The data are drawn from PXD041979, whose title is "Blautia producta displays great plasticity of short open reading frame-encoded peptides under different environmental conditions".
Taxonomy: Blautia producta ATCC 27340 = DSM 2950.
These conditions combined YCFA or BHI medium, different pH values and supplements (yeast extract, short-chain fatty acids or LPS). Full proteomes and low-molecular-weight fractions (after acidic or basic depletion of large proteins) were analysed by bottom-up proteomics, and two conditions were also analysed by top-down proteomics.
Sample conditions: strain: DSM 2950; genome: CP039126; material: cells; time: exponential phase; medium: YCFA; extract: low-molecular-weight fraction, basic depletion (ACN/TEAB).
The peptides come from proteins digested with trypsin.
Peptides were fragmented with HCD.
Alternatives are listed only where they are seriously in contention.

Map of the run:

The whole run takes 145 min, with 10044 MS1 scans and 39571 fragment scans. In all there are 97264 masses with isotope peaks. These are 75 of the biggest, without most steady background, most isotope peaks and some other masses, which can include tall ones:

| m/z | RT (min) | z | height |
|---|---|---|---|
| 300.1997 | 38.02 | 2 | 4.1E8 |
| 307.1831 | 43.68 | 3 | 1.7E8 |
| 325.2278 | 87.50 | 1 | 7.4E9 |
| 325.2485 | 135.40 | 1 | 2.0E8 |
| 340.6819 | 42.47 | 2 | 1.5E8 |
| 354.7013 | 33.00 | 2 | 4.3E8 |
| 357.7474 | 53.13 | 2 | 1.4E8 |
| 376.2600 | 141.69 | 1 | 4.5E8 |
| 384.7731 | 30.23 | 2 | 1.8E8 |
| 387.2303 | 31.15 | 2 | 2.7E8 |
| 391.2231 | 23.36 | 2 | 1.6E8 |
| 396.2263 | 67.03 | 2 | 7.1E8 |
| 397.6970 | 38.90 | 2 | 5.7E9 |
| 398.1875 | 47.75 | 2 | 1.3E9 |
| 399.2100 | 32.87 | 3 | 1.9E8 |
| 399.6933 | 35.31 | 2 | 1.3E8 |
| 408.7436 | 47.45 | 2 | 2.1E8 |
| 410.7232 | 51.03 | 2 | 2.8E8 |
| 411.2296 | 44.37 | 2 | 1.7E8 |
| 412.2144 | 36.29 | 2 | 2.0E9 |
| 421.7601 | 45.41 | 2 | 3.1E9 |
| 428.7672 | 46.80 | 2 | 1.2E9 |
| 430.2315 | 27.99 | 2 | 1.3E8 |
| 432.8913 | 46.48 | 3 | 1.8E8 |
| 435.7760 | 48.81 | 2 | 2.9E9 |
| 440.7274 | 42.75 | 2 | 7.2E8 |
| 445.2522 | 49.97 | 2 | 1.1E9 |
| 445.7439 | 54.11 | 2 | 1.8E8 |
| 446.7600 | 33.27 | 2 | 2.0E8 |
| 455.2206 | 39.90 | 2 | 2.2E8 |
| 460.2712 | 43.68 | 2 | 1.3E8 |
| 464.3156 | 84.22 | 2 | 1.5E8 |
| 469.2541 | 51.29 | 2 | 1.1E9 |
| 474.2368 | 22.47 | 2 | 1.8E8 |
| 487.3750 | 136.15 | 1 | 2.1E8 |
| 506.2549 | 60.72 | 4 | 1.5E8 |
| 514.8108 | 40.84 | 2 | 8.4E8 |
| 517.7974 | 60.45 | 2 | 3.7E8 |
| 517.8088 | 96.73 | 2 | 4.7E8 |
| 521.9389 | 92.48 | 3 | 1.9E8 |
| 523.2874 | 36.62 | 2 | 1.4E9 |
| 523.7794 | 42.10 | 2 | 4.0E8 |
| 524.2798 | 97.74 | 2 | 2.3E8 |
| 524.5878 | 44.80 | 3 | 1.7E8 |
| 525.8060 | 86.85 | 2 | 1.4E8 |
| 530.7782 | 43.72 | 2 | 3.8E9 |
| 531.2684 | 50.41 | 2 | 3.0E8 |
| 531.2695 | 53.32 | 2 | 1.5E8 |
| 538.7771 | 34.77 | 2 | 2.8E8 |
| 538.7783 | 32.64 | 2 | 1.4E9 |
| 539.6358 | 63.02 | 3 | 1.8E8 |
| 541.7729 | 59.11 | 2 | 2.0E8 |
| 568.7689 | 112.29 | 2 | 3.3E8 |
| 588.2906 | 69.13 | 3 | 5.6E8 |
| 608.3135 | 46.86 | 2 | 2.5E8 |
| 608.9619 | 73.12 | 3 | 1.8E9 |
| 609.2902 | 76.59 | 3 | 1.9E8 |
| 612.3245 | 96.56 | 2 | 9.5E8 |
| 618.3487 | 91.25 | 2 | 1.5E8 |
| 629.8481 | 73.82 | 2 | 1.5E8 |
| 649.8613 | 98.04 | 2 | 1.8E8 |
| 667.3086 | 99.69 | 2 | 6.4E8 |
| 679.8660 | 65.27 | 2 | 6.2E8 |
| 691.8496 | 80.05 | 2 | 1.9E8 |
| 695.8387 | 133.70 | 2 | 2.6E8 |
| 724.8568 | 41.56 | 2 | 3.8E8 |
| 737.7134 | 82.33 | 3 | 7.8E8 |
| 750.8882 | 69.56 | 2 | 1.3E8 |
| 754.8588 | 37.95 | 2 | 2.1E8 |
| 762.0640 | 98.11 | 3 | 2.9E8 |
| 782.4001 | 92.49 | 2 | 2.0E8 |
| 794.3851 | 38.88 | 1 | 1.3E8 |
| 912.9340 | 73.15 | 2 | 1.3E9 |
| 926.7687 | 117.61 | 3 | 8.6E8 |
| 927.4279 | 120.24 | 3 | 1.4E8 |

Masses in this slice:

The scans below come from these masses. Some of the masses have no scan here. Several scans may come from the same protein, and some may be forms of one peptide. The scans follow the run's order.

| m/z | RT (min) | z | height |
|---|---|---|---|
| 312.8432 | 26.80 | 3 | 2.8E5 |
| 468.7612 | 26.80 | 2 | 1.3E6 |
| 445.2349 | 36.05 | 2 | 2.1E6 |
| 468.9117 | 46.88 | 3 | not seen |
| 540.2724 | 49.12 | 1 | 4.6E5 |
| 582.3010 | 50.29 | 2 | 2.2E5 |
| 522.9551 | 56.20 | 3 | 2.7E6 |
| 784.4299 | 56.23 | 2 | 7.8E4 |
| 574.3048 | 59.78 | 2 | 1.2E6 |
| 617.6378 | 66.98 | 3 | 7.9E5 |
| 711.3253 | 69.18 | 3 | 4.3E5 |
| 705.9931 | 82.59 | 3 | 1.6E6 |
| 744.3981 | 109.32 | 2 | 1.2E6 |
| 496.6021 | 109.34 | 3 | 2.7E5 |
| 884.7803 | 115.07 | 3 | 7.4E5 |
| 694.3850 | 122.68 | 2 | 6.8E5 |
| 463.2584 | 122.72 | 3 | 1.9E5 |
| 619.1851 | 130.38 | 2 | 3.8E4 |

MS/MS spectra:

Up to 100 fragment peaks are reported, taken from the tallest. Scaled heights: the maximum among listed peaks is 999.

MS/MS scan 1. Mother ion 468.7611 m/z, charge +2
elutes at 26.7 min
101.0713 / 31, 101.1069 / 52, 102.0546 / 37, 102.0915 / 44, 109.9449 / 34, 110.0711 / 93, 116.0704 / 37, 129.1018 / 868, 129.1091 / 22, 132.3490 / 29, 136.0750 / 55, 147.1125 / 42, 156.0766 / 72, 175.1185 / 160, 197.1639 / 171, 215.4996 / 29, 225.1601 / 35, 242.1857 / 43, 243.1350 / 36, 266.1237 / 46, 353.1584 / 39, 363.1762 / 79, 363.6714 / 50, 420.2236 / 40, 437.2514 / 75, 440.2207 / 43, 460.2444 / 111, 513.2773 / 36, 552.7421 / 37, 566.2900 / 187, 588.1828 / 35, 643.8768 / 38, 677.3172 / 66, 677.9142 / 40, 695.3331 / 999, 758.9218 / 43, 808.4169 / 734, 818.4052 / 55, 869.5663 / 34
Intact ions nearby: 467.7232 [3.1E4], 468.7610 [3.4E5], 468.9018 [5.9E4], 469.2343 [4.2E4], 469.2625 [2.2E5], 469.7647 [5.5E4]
Assignments: 175.1185: y1 +R | 437.2514: y3 +YV | 566.2900: y4 +E | 695.3331: y5 +E | 808.4169: y6 +I | 242.1857: b2 +KI | 420.2236: y3-NH3 | 677.3172: y5-H2O | 225.1601: b2-NH3 | 101.1069: a1 | 460.2444: p-NH3++ | 243.1350: int(IE) | 102.0546: imm(E) | 136.0750: imm(Y)
Proposed peptide: KIEEYVR (99%)

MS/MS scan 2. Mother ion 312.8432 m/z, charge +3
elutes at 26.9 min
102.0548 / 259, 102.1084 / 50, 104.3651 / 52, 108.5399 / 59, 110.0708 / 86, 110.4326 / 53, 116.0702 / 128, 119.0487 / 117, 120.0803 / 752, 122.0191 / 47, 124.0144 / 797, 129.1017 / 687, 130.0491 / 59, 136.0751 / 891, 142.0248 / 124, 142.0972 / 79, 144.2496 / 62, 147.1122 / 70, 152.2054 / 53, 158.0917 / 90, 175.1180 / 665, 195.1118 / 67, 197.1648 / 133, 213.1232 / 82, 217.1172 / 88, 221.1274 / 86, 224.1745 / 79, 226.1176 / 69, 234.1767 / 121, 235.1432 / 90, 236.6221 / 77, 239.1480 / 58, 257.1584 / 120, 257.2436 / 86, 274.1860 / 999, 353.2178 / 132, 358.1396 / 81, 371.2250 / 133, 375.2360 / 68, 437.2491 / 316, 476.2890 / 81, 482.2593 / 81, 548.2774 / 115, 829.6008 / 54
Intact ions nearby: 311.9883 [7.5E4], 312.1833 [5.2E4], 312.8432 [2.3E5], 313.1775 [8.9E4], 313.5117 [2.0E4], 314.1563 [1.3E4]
Assignments: 175.1180: y1 +R | 274.1860: y2 +V | 437.2491: y3 +Y | 371.2250: b3 +KIE | 158.0917: y1-NH3 | 257.1584: y2-NH3 | 548.2774: y4-H2O | 224.1745: b2-H2O | 353.2178: b3-H2O | 482.2593: b4-H2O | 102.0548: imm(E) | 136.0751: imm(Y)
Proposed peptide: KIEEYVR (90%)

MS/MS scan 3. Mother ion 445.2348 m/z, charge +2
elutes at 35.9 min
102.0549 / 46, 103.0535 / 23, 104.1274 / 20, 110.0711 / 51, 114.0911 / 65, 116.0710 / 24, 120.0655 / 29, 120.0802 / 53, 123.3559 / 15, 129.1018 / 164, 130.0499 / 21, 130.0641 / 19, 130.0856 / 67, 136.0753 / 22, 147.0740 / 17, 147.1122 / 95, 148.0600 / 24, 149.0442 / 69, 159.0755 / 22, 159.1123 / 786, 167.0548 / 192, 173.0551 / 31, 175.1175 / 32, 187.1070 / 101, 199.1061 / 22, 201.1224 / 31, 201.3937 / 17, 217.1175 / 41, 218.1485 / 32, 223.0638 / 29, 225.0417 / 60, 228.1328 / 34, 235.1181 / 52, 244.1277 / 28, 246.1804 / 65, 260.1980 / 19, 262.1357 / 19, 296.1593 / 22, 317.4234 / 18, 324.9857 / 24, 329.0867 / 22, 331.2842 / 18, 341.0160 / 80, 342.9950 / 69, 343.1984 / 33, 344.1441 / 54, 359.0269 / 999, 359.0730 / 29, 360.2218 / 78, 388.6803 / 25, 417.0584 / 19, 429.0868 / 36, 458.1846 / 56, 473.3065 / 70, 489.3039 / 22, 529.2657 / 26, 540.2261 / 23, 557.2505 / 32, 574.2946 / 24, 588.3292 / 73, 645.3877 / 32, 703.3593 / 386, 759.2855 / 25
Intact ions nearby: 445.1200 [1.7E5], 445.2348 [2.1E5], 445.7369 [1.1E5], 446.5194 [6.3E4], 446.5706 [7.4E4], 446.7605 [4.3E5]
Assignments: 147.1122: y1 +K | 246.1804: y2 +V | 360.2218: y3 +N | 473.3065: y4 +I | 588.3292: y5 +D | 703.3593: y6 +D | 187.1070: b2 +SV | 129.1018: y1-H2O | 130.0856: y1-NH3 | 343.1984: y3-NH3 | 159.1123: a2 | 344.1441: int(DDI) | 458.1846: int(DDIN)
Proposed peptide: SVDDINVK (99%)

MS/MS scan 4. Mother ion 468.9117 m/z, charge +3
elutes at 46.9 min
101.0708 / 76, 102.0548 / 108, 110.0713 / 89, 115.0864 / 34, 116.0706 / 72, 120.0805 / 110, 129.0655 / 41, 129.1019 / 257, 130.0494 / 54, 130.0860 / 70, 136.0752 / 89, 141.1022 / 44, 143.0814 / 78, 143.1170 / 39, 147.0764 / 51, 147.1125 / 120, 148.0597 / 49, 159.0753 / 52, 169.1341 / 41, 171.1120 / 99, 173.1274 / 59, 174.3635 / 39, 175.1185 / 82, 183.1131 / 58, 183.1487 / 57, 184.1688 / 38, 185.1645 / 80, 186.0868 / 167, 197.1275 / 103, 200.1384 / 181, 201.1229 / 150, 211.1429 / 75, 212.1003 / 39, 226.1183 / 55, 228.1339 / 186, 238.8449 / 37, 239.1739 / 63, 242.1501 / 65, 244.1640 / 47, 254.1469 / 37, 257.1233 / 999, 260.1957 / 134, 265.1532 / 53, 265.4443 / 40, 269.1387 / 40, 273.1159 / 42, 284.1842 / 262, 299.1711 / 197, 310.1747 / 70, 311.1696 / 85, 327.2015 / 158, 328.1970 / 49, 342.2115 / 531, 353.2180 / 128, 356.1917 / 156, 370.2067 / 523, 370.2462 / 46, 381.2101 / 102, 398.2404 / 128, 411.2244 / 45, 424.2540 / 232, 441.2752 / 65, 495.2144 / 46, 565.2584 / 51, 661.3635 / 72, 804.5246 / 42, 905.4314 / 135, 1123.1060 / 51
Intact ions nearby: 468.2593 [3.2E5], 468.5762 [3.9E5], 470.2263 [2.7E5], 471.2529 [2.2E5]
Assignments: none
Proposed peptide: no reliable match

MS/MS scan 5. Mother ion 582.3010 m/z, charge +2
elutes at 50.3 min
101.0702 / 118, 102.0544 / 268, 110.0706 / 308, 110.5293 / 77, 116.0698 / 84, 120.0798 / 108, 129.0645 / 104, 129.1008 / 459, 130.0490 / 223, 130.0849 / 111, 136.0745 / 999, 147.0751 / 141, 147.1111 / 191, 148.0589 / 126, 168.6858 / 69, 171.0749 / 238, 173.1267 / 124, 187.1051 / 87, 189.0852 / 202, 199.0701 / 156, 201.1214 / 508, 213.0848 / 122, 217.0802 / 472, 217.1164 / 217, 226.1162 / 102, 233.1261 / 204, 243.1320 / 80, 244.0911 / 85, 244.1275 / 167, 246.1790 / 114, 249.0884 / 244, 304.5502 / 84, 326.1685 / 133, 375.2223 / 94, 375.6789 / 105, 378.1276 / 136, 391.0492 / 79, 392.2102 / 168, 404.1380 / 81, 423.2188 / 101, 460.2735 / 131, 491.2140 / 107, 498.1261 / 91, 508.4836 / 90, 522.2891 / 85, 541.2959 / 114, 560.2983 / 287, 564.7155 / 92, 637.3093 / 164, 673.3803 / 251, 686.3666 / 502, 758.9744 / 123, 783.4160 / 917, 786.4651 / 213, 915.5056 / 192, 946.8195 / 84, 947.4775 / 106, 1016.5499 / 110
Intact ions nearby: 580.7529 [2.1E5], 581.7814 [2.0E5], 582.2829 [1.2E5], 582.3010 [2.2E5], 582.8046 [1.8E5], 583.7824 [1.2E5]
Assignments: 147.1111: y1 +K | 246.1790: y2 +V | 375.2223: y3 +E | 560.2983: y5 +GQ | 673.3803: y6 +L | 786.4651: y7 +L | 915.5056: y8 +E | 1016.5499: y9 +T | 249.0884: b2 +M(ox)T | 378.1276: b3 +E | 491.2140: b4 +L | 129.1008: y1-H2O | 130.0849: y1-NH3 | 101.0702: imm(Q) | 102.0544: imm(E)
Proposed peptide: M(ox)TELLGQEVK (99%)

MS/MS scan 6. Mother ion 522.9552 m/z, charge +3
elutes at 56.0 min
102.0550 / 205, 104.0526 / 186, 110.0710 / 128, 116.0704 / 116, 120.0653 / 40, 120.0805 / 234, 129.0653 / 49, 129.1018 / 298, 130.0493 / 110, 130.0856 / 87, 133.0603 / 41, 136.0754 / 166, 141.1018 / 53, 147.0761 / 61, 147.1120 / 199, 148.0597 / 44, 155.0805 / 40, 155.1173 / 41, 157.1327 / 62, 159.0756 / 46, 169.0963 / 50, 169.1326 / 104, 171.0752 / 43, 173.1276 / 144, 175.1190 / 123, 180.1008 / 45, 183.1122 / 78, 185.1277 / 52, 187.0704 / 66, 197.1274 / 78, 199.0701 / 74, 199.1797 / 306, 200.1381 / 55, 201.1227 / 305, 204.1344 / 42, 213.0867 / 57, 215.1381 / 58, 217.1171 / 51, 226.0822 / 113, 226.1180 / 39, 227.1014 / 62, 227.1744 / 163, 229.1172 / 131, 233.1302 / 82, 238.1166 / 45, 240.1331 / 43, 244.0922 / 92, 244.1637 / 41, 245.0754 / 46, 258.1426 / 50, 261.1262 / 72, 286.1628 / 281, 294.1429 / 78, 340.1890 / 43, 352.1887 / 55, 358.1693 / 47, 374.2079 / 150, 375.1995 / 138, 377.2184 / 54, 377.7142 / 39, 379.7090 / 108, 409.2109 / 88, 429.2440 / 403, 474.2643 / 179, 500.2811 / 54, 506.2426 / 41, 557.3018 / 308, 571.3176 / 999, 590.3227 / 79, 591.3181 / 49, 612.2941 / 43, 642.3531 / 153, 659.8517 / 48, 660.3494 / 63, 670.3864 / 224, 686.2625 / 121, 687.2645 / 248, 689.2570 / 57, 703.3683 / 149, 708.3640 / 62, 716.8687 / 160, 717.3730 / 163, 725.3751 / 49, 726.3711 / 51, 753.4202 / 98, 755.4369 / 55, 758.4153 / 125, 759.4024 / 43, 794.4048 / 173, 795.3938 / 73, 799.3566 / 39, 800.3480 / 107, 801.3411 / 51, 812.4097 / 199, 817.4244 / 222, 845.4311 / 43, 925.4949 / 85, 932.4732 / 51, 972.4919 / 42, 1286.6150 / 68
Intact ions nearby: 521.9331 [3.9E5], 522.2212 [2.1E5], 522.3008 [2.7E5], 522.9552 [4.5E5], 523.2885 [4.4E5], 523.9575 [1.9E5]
Assignments: 175.1190: y1 +R | 375.1995: y3 +AE | 474.2643: y4 +V | 571.3176: y5 +P | 286.1628: y5++ | 642.3531: y6 +A | 755.4369: y7 +L | 187.0704: b2 +GE | 612.2941: b6 | 725.3751: b7 +L | 812.4097: b8 +S | 925.4949: b9 +L | 358.1693: y3-NH3 | 794.4048: b8-H2O | 159.0756: a2 | 102.0550: imm(E)
Proposed peptide: GEAKPELSLAPVAER (99%)
Probable co-eluting peptide: IIM(ox)LGAPGAGK (2+), giving 147.1120: y1 | 204.1344: y2 | 227.1744: b2 | 374.2079: b3 | 429.2440: y5 | 500.2811: y6 | 557.3018: y7 | 670.3864: y8 | 817.4244: y9

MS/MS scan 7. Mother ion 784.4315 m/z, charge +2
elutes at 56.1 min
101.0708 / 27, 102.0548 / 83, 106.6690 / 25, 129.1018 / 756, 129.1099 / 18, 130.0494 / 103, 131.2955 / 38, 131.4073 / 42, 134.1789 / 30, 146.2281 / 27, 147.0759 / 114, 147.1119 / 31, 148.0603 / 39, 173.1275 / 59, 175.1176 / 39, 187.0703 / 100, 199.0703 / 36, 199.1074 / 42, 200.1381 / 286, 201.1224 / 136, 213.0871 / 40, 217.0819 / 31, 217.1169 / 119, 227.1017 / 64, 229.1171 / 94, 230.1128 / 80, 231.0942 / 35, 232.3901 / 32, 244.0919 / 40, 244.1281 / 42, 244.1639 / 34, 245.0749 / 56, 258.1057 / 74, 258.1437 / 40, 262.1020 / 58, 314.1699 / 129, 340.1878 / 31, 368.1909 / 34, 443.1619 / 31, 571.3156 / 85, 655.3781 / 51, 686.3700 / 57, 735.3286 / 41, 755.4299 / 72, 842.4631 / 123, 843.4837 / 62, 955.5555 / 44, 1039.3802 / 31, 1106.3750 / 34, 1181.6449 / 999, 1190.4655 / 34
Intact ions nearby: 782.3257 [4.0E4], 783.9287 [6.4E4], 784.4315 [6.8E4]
Assignments: 175.1176: y1 +R | 571.3156: y5 | 755.4299: y7 +LA | 842.4631: y8 +S | 955.5555: y9 +L | 1181.6449: y11 +PE | 655.3781: y12++ +K | 187.0703: b2 +GE | 258.1057: b3 +A | 368.1909: b4-H2O | 230.1128: a3 | 102.0548: imm(E)
Proposed peptide: GEAKPELSLAPVAER selected as M+1 (99%)

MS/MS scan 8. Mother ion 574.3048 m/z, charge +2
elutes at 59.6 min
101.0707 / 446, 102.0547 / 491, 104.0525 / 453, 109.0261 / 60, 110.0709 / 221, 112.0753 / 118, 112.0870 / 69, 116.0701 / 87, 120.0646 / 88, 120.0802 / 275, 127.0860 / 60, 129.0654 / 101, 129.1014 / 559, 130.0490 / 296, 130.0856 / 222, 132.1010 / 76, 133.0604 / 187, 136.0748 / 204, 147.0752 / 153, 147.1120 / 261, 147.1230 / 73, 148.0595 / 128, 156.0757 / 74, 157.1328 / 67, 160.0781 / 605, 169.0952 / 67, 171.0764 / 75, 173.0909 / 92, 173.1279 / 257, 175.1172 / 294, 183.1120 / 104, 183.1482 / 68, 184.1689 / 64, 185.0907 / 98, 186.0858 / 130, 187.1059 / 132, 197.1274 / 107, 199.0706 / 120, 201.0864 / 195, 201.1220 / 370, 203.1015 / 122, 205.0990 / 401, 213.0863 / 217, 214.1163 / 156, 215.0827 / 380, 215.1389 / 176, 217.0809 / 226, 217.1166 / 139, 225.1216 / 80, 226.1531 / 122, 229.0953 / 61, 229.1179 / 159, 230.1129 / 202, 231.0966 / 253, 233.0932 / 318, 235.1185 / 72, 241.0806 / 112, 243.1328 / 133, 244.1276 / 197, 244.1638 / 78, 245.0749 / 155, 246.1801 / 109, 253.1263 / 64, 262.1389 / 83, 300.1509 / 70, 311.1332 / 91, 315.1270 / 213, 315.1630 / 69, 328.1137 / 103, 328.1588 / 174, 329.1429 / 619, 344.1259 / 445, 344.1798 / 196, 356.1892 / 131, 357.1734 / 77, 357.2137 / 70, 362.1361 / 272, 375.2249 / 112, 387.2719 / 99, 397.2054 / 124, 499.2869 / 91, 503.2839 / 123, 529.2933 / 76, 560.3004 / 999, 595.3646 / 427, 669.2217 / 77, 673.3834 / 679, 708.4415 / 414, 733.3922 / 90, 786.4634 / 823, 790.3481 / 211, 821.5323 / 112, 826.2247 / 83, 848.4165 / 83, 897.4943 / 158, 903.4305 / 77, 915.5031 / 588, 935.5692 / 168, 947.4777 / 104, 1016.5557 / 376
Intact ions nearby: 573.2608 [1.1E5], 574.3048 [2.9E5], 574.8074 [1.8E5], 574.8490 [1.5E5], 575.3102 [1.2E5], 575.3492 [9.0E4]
Relative to scan 5, the neutral mass is about 15.99 Da lighter. Recurring here: scan 5's y1, y2, y3, y5, y6, y7, y8 and y9. Shifted by that mass: that scan's b2 to 233.0932, b3 to 362.1361.
Assignments: 147.1120: y1 +K | 246.1801: y2 +V | 375.2249: y3 +E | 503.2839: y4 +Q | 560.3004: y5 +G | 673.3834: y6 +L | 786.4634: y7 +L | 915.5031: y8 +E | 1016.5557: y9 +T | 233.0932: b2 +MT | 362.1361: b3 +E | 129.1014: y1-H2O | 130.0856: y1-NH3 | 357.2137: y3-H2O | 897.4943: y8-H2O | 215.0827: b2-H2O | 344.1259: b3-H2O | 205.0990: a2 | 315.1270: int(GQE) | 344.1798: int(TEL) | 357.1734: int(QEV) | 101.0707: imm(Q) | 102.0547: imm(E) | 104.0525: imm(M)
Proposed peptide: MTELLGQEVK (99%)

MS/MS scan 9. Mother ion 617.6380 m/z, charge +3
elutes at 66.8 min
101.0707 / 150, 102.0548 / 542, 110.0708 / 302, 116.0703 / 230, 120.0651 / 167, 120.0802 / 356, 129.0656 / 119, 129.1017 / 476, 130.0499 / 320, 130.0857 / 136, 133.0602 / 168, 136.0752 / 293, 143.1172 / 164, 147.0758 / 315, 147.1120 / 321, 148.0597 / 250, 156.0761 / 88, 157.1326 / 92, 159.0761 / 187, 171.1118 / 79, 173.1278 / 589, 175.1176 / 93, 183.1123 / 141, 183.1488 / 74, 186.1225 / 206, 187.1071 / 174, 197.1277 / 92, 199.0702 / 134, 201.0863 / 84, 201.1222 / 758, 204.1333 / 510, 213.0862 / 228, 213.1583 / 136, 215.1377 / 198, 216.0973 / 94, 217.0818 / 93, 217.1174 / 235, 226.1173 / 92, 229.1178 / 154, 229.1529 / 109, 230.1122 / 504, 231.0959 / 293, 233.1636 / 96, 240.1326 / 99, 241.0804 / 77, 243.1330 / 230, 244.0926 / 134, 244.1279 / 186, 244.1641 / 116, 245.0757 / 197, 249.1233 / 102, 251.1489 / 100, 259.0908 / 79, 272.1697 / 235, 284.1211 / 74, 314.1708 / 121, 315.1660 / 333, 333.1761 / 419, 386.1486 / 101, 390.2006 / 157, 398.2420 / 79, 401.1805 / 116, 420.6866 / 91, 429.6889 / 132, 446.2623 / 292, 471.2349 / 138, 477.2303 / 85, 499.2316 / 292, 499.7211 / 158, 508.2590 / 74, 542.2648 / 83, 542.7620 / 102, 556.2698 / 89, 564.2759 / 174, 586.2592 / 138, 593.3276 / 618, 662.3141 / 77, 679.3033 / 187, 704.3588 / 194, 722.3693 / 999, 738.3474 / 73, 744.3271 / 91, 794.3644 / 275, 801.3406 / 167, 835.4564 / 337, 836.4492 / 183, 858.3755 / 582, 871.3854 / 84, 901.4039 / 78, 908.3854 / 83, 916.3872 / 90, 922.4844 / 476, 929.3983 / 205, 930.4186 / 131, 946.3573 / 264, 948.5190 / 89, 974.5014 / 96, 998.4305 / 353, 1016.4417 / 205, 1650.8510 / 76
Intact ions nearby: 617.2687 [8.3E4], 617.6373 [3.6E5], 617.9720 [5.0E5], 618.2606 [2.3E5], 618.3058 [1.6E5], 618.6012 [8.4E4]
Assignments: 147.1120: y1 +K | 204.1333: y2 +G | 333.1761: y3 +E | 446.2623: y4 +L | 593.3276: y5 +F | 722.3693: y6 +E | 835.4564: y7 +L | 922.4844: y8 +S | 386.1486: b3 +M(ox)TH | 499.2316: b4 +I | 586.2592: b5 +S | 744.3271: b7 +TG | 401.1805: b8++ +G | 858.3755: b9 +G | 429.6889: b9++ | 1016.4417: b11 +AS | 129.1017: y1-H2O | 130.0857: y1-NH3 | 186.1225: y2-H2O | 187.1071: y2-NH3 | 315.1660: y3-H2O | 704.3588: y6-H2O | 420.6866: b9-H2O++ | 998.4305: b11-H2O | 499.7211: b11-H2O++ | 471.2349: a4 | 216.0973: int(TGG) | 390.2006: int(LEF) | 477.2303: int(SLEF) | 102.0548: imm(E) | 110.0708: imm(H) | 120.0802: imm(F)
Proposed peptide: M(ox)THISTGGGASLEFLEGK (98%)

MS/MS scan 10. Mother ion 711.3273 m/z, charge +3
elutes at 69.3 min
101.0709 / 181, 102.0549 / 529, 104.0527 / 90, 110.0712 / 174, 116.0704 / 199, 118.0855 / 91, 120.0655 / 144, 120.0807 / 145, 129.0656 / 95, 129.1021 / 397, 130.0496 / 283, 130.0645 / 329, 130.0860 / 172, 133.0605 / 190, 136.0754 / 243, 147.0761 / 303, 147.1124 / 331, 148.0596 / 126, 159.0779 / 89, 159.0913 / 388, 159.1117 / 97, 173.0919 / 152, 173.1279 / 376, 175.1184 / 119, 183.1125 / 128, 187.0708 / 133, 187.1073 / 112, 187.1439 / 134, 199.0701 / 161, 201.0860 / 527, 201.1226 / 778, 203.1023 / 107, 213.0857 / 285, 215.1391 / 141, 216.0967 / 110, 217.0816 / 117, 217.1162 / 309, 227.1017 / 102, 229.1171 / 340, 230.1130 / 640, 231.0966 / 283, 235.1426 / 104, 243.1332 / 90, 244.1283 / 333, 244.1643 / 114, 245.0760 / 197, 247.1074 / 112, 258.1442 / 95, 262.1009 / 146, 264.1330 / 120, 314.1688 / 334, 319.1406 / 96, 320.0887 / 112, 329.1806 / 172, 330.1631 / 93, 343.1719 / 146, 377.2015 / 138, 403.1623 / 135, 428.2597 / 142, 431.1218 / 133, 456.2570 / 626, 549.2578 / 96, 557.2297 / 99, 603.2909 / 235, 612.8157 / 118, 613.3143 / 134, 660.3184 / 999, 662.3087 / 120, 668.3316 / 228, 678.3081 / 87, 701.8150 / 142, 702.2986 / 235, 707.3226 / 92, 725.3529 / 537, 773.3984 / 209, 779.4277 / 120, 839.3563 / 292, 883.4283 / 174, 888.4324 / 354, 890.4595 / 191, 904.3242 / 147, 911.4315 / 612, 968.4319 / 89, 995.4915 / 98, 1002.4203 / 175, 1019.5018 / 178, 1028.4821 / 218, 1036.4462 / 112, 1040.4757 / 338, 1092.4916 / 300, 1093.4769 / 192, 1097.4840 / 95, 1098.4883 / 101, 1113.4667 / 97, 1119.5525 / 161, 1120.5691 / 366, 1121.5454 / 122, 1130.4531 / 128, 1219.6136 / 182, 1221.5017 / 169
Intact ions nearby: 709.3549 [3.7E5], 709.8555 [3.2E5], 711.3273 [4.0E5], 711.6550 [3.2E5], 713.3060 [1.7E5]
Assignments: 147.1124: y1 +K | 377.2015: y3 +TE | 603.2909: y5 +PE | 660.3184: y6 +G | 773.3984: y7 +I | 888.4324: y8 +D | 1092.4916: y10 +GM(ox) | 343.1719: b3 +RGE | 456.2570: b4 +I | 668.3316: b6 +PD | 725.3529: b7 +G | 911.4315: b8 +W | 1040.4757: b9 +E | 1097.4840: b10 +G | 549.2578: b10++ | 129.1021: y1-H2O | 130.0860: y1-NH3 | 258.1442: y2-H2O | 1028.4821: y10-CH4SO | 428.2597: a4 | 320.0887: int(GM(ox)D) | 102.0549: imm(E) | 104.0527: imm(M) | 159.0913: imm(W) | 1098.4883: b10 isotope
Proposed peptide: RGEIPDGWEGM(ox)DIGPETEK (99%)

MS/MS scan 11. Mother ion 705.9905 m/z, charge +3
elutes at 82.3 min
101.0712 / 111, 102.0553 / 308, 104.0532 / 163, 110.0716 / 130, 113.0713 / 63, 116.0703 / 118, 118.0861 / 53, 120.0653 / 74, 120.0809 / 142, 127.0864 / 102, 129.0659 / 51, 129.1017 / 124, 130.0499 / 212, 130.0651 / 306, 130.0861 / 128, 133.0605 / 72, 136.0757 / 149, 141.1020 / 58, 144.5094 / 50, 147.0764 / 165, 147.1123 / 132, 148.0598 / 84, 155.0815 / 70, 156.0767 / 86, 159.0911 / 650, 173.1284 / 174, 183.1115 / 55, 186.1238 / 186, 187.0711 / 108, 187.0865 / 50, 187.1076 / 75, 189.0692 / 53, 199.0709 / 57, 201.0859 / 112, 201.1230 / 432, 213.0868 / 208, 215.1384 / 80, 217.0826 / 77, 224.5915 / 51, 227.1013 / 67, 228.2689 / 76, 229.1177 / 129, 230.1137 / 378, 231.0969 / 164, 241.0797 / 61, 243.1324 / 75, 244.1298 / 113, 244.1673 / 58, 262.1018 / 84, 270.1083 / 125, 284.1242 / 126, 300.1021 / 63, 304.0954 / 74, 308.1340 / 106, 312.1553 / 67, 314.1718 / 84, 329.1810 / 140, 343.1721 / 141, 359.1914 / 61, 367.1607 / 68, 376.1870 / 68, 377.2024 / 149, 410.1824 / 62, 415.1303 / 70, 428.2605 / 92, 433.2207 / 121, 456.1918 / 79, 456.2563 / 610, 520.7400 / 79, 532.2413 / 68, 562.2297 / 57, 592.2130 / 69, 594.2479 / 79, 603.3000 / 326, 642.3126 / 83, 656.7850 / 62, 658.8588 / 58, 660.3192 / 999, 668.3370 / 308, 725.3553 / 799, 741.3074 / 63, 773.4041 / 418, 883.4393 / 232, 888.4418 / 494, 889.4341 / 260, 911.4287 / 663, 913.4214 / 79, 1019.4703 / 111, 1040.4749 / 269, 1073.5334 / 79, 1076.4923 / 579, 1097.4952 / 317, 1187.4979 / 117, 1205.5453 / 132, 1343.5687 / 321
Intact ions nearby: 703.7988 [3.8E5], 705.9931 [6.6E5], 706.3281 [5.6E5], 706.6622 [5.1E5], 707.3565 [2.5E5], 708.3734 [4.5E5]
Compared with scan 10, this peptide measures about 16.01 Da lighter. Shared peaks include that scan's b9, b10, y1, y3, y5, y6, y7 and y8. Moved by the same mass: that scan's y10 to 1076.4923.
Assignments: 147.1123: y1 +K | 377.2024: y3 +TE | 603.3000: y5 +PE | 660.3192: y6 +G | 773.4041: y7 +I | 888.4418: y8 +D | 1019.4703: y9 +M | 1076.4923: y10 +G | 1205.5453: y11 +E | 343.1721: b3 +RGE | 456.2563: b4 +I | 668.3370: b6 +PD | 725.3553: b7 +G | 911.4287: b8 +W | 1040.4749: b9 +E | 520.7400: b9++ | 1097.4952: b10 +G | 1343.5687: b12 +MD | 129.1017: y1-H2O | 130.0861: y1-NH3 | 359.1914: y3-H2O | 642.3126: y6-H2O | 428.2605: a4 | 883.4393: a8 | 127.0864: int(GP-CO) | 155.0815: int(GP) | 187.0711: int(GE) | 189.0692: int(GM) | 201.1230: int(DI-CO) | 213.0868: int(PD) | 215.1384: int(EI-CO) | 227.1013: int(PE) | 229.1177: int(DI) | 231.0969: int(ET) | 243.1324: int(EI) | 270.1083: int(PDG) | 284.1242: int(GPE) | 304.0954: int(GMD) | 102.0553: imm(E) | 104.0532: imm(M) | 159.0911: imm(W)
Proposed peptide: RGEIPDGWEGMDIGPETEK (99%)

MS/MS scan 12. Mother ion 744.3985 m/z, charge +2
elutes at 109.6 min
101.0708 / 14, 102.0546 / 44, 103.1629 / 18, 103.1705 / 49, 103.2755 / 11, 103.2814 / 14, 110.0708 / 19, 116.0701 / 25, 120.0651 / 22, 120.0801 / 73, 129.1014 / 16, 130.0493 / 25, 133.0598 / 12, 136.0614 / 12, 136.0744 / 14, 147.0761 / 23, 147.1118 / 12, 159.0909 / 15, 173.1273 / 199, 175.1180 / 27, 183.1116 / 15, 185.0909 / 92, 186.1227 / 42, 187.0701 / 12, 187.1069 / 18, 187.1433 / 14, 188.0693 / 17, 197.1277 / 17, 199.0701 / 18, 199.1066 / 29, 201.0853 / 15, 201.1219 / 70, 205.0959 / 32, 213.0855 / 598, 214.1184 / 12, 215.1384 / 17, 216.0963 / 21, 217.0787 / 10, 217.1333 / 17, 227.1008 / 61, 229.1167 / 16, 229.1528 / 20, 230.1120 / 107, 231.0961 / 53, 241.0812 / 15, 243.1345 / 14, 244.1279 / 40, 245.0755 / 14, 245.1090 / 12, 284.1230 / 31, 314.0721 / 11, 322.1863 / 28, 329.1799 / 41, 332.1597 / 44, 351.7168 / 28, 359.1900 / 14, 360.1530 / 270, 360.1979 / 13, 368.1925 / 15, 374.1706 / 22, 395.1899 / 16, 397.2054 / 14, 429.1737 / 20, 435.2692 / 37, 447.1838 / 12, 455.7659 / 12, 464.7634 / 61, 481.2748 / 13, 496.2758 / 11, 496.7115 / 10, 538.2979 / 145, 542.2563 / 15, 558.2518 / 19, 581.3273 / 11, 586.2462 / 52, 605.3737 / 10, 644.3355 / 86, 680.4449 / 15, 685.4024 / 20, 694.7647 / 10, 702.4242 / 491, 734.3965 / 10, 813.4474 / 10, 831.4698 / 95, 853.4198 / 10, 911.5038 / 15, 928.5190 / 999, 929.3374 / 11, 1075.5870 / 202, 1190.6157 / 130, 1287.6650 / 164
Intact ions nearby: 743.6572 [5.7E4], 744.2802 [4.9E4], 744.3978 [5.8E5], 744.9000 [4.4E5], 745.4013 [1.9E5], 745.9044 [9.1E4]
Assignments: 175.1180: y1 +R | 322.1863: y2 +F | 435.2692: y3 +I | 605.3737: y5 +GI | 702.4242: y6 +P | 351.7168: y6++ | 831.4698: y7 +E | 928.5190: y8 +P | 464.7634: y8++ | 1075.5870: y9 +F | 538.2979: y9++ | 1190.6157: y10 +D | 1287.6650: y11 +P | 644.3355: y11++ | 201.1219: b2 +SI | 685.4024: y6-NH3 | 183.1116: b2-H2O | 395.1899: b4-H2O | 542.2563: b5-H2O | 173.1273: a2 | 185.0909: int(PD-CO) | 199.1066: int(PE-CO) | 213.0855: int(PD) | 227.1008: int(PE) | 284.1230: int(EPG) | 360.1530: int(PDF) | 374.1706: int(FPE) | 397.2054: int(EPGI) | 586.2462: int(PDFPE) | 102.0546: imm(E) | 120.0801: imm(F)
Proposed peptide: SIPDFPEPGIIFR (99%)

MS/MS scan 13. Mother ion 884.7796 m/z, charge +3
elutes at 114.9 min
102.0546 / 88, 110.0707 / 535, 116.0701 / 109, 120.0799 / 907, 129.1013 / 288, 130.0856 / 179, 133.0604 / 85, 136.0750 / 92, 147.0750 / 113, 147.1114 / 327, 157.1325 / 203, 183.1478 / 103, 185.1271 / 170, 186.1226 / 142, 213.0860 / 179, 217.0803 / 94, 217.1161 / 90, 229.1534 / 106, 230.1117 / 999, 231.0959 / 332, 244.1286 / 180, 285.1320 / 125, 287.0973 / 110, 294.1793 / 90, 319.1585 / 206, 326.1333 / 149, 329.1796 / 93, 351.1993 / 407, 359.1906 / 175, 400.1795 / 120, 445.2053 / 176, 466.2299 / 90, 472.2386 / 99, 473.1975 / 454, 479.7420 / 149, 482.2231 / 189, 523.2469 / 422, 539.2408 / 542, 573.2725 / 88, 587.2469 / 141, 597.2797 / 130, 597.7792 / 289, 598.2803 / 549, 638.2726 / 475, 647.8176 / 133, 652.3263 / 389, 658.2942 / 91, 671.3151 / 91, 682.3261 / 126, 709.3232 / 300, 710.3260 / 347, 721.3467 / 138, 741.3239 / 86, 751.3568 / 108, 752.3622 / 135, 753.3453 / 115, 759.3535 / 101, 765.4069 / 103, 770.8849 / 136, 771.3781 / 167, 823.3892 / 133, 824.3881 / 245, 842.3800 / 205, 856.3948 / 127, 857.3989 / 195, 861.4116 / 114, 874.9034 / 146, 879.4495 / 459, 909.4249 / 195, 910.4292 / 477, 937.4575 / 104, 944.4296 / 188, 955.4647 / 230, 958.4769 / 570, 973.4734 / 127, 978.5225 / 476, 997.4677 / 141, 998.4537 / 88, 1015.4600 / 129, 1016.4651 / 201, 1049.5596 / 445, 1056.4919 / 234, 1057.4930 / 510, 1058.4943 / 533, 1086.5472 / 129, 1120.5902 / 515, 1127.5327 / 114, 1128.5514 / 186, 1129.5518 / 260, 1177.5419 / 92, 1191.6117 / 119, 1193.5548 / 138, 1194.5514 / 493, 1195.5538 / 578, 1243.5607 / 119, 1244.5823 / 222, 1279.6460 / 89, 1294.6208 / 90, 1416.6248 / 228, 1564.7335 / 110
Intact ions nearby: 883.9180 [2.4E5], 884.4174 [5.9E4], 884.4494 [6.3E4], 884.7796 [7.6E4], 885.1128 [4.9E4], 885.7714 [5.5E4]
Assignments: 147.1114: y1 +K | 319.1585: y3 +GD | 482.2231: y4 +Y | 539.2408: y5 +G | 652.3263: y6 +L | 765.4069: y7 +I | 879.4495: y8 +N | 978.5225: y9 +V | 1049.5596: y10 +A | 1120.5902: y11 +A | 1191.6117: y12 +A | 1564.7335: y17 | 185.1271: b2 +AL | 472.2386: b5 +ADT | 658.2942: b7 +DA | 759.3535: b8 +T | 973.4734: b10 +TI | 1086.5472: b11 +I | 129.1013: y1-H2O | 130.0856: y1-NH3 | 244.1286: y2-H2O | 741.3239: b8-H2O | 842.3800: b9-H2O | 955.4647: b10-H2O | 157.1325: a2 | 230.1117: int(SAA) | 287.0973: int(GGGD) | 136.0750: imm(Y)
Proposed peptide: ALADTDATTIIGGGDSAAAVNILGYGDK selected as M+2 (99%)

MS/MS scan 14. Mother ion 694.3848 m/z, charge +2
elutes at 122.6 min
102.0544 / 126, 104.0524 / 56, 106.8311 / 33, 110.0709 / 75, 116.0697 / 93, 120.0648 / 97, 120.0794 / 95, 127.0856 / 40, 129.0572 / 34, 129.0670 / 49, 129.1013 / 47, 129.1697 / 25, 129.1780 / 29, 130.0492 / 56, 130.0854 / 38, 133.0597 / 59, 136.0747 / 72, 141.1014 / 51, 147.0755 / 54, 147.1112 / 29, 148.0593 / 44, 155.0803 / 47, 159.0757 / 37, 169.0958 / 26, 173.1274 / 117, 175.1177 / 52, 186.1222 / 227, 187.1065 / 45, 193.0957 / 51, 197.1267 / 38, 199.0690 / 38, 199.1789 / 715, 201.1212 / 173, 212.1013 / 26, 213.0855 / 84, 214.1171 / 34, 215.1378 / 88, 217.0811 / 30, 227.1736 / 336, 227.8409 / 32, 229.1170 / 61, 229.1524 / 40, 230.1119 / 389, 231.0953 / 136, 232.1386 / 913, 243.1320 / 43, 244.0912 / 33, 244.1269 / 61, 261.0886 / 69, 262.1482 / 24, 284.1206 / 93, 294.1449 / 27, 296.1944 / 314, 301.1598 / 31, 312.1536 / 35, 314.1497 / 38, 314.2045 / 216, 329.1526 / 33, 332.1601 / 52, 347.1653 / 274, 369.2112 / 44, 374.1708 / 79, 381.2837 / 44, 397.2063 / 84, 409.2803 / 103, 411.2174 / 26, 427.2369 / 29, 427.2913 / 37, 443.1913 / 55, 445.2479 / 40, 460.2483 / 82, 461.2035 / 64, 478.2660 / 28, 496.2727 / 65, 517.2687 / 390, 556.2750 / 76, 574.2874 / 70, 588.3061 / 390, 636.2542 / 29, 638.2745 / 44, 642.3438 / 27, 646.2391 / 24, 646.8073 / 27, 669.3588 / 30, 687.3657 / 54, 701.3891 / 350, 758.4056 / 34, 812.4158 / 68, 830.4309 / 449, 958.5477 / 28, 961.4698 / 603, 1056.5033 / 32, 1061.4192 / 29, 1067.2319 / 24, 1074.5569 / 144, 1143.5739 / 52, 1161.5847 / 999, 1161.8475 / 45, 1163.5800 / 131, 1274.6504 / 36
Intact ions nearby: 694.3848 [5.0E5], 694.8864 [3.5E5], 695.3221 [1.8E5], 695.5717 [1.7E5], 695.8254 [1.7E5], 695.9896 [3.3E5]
Assignments: 175.1177: y1 +R | 232.1386: y2 +G | 347.1653: y3 +N(deam) | 460.2483: y4 +L | 517.2687: y5 +G | 588.3061: y6 +A | 701.3891: y7 +L | 830.4309: y8 +E | 961.4698: y9 +M | 1074.5569: y10 +L | 1161.5847: y11 +S | 227.1736: b2 +II | 314.2045: b3 +S | 427.2913: b4 +L | 687.3657: b6 +ME | 329.1526: y3-H2O | 812.4158: y8-H2O | 1143.5739: y11-H2O | 296.1944: b3-H2O | 409.2803: b4-H2O | 669.3588: b6-H2O | 199.1789: a2 | 173.1274: int(IS-CO) | 201.1212: int(IS) | 215.1378: int(EL-CO) | 229.1170: int(LN(deam)) | 243.1320: int(EL) | 261.0886: int(ME) | 314.1497: int(SLM-H2O) | 332.1601: int(SLM) | 374.1708: int(LME) | 445.2479: int(ISLM) | 461.2035: int(SLME) | 102.0544: imm(E) | 104.0524: imm(M)
Proposed peptide: IISLMELAGLN(deam)GR (99%)

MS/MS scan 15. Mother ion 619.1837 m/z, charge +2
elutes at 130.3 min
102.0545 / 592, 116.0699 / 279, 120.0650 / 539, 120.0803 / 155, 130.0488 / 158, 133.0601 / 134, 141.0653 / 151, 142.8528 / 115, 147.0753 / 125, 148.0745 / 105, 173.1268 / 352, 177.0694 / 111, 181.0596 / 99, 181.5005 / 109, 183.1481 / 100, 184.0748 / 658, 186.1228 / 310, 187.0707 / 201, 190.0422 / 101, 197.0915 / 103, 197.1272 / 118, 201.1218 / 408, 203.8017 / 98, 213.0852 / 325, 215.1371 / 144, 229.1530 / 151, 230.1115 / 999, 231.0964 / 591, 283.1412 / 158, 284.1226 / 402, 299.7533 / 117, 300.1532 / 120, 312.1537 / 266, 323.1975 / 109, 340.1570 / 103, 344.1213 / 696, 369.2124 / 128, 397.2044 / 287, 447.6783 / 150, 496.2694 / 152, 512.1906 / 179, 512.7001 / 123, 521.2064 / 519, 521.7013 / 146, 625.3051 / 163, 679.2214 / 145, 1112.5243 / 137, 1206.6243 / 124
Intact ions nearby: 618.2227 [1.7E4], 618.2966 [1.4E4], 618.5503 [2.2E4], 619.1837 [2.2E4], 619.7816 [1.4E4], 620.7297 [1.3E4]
Assignments: none
Proposed peptide: unknown

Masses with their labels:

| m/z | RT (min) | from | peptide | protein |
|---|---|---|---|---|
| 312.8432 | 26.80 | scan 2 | KIEEYVR | apt |
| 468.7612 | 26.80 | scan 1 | KIEEYVR | apt |
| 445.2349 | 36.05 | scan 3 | SVDDINVK | pgk |
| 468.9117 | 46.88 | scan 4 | no label | - |
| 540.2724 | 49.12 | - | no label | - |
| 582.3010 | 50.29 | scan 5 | M(ox)TELLGQEVK | pgk |
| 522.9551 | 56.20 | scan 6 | GEAKPELSLAPVAER | pgk |
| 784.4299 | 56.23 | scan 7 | GEAKPELSLAPVAER selected as M+1 | pgk |
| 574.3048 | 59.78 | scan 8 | MTELLGQEVK | pgk |
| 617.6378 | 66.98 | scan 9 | M(ox)THISTGGGASLEFLEGK | pgk |
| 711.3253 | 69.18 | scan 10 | RGEIPDGWEGM(ox)DIGPETEK | pgk |
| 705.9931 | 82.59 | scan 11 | RGEIPDGWEGMDIGPETEK | pgk |
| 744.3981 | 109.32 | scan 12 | SIPDFPEPGIIFR | apt |
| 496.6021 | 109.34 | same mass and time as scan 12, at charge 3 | SIPDFPEPGIIFR | apt |
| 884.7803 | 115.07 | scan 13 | ALADTDATTIIGGGDSAAAVNILGYGDK selected as M+2 | pgk |
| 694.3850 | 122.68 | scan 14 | IISLMELAGLN(deam)GR | apt |
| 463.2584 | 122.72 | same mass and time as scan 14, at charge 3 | IISLMELAGLN(deam)GR | apt |
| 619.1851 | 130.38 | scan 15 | no label | - |

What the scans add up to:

- Scans 1, 2, 12 and 14: 3 peptides of Adenine phosphoribosyltransferase (apt, A0ABX6J8K2). These scans cover residues 3-22 and 145-157 of its 174 residues.
- Scans 3, 5, 6, 7, 8, 9, 10, 11 and 13: 6 peptides of Phosphoglycerate kinase (pgk, A0ABX6JFP6). These scans cover residues 6-13, 66-90, 287-305 and 341-386 of its 397 residues.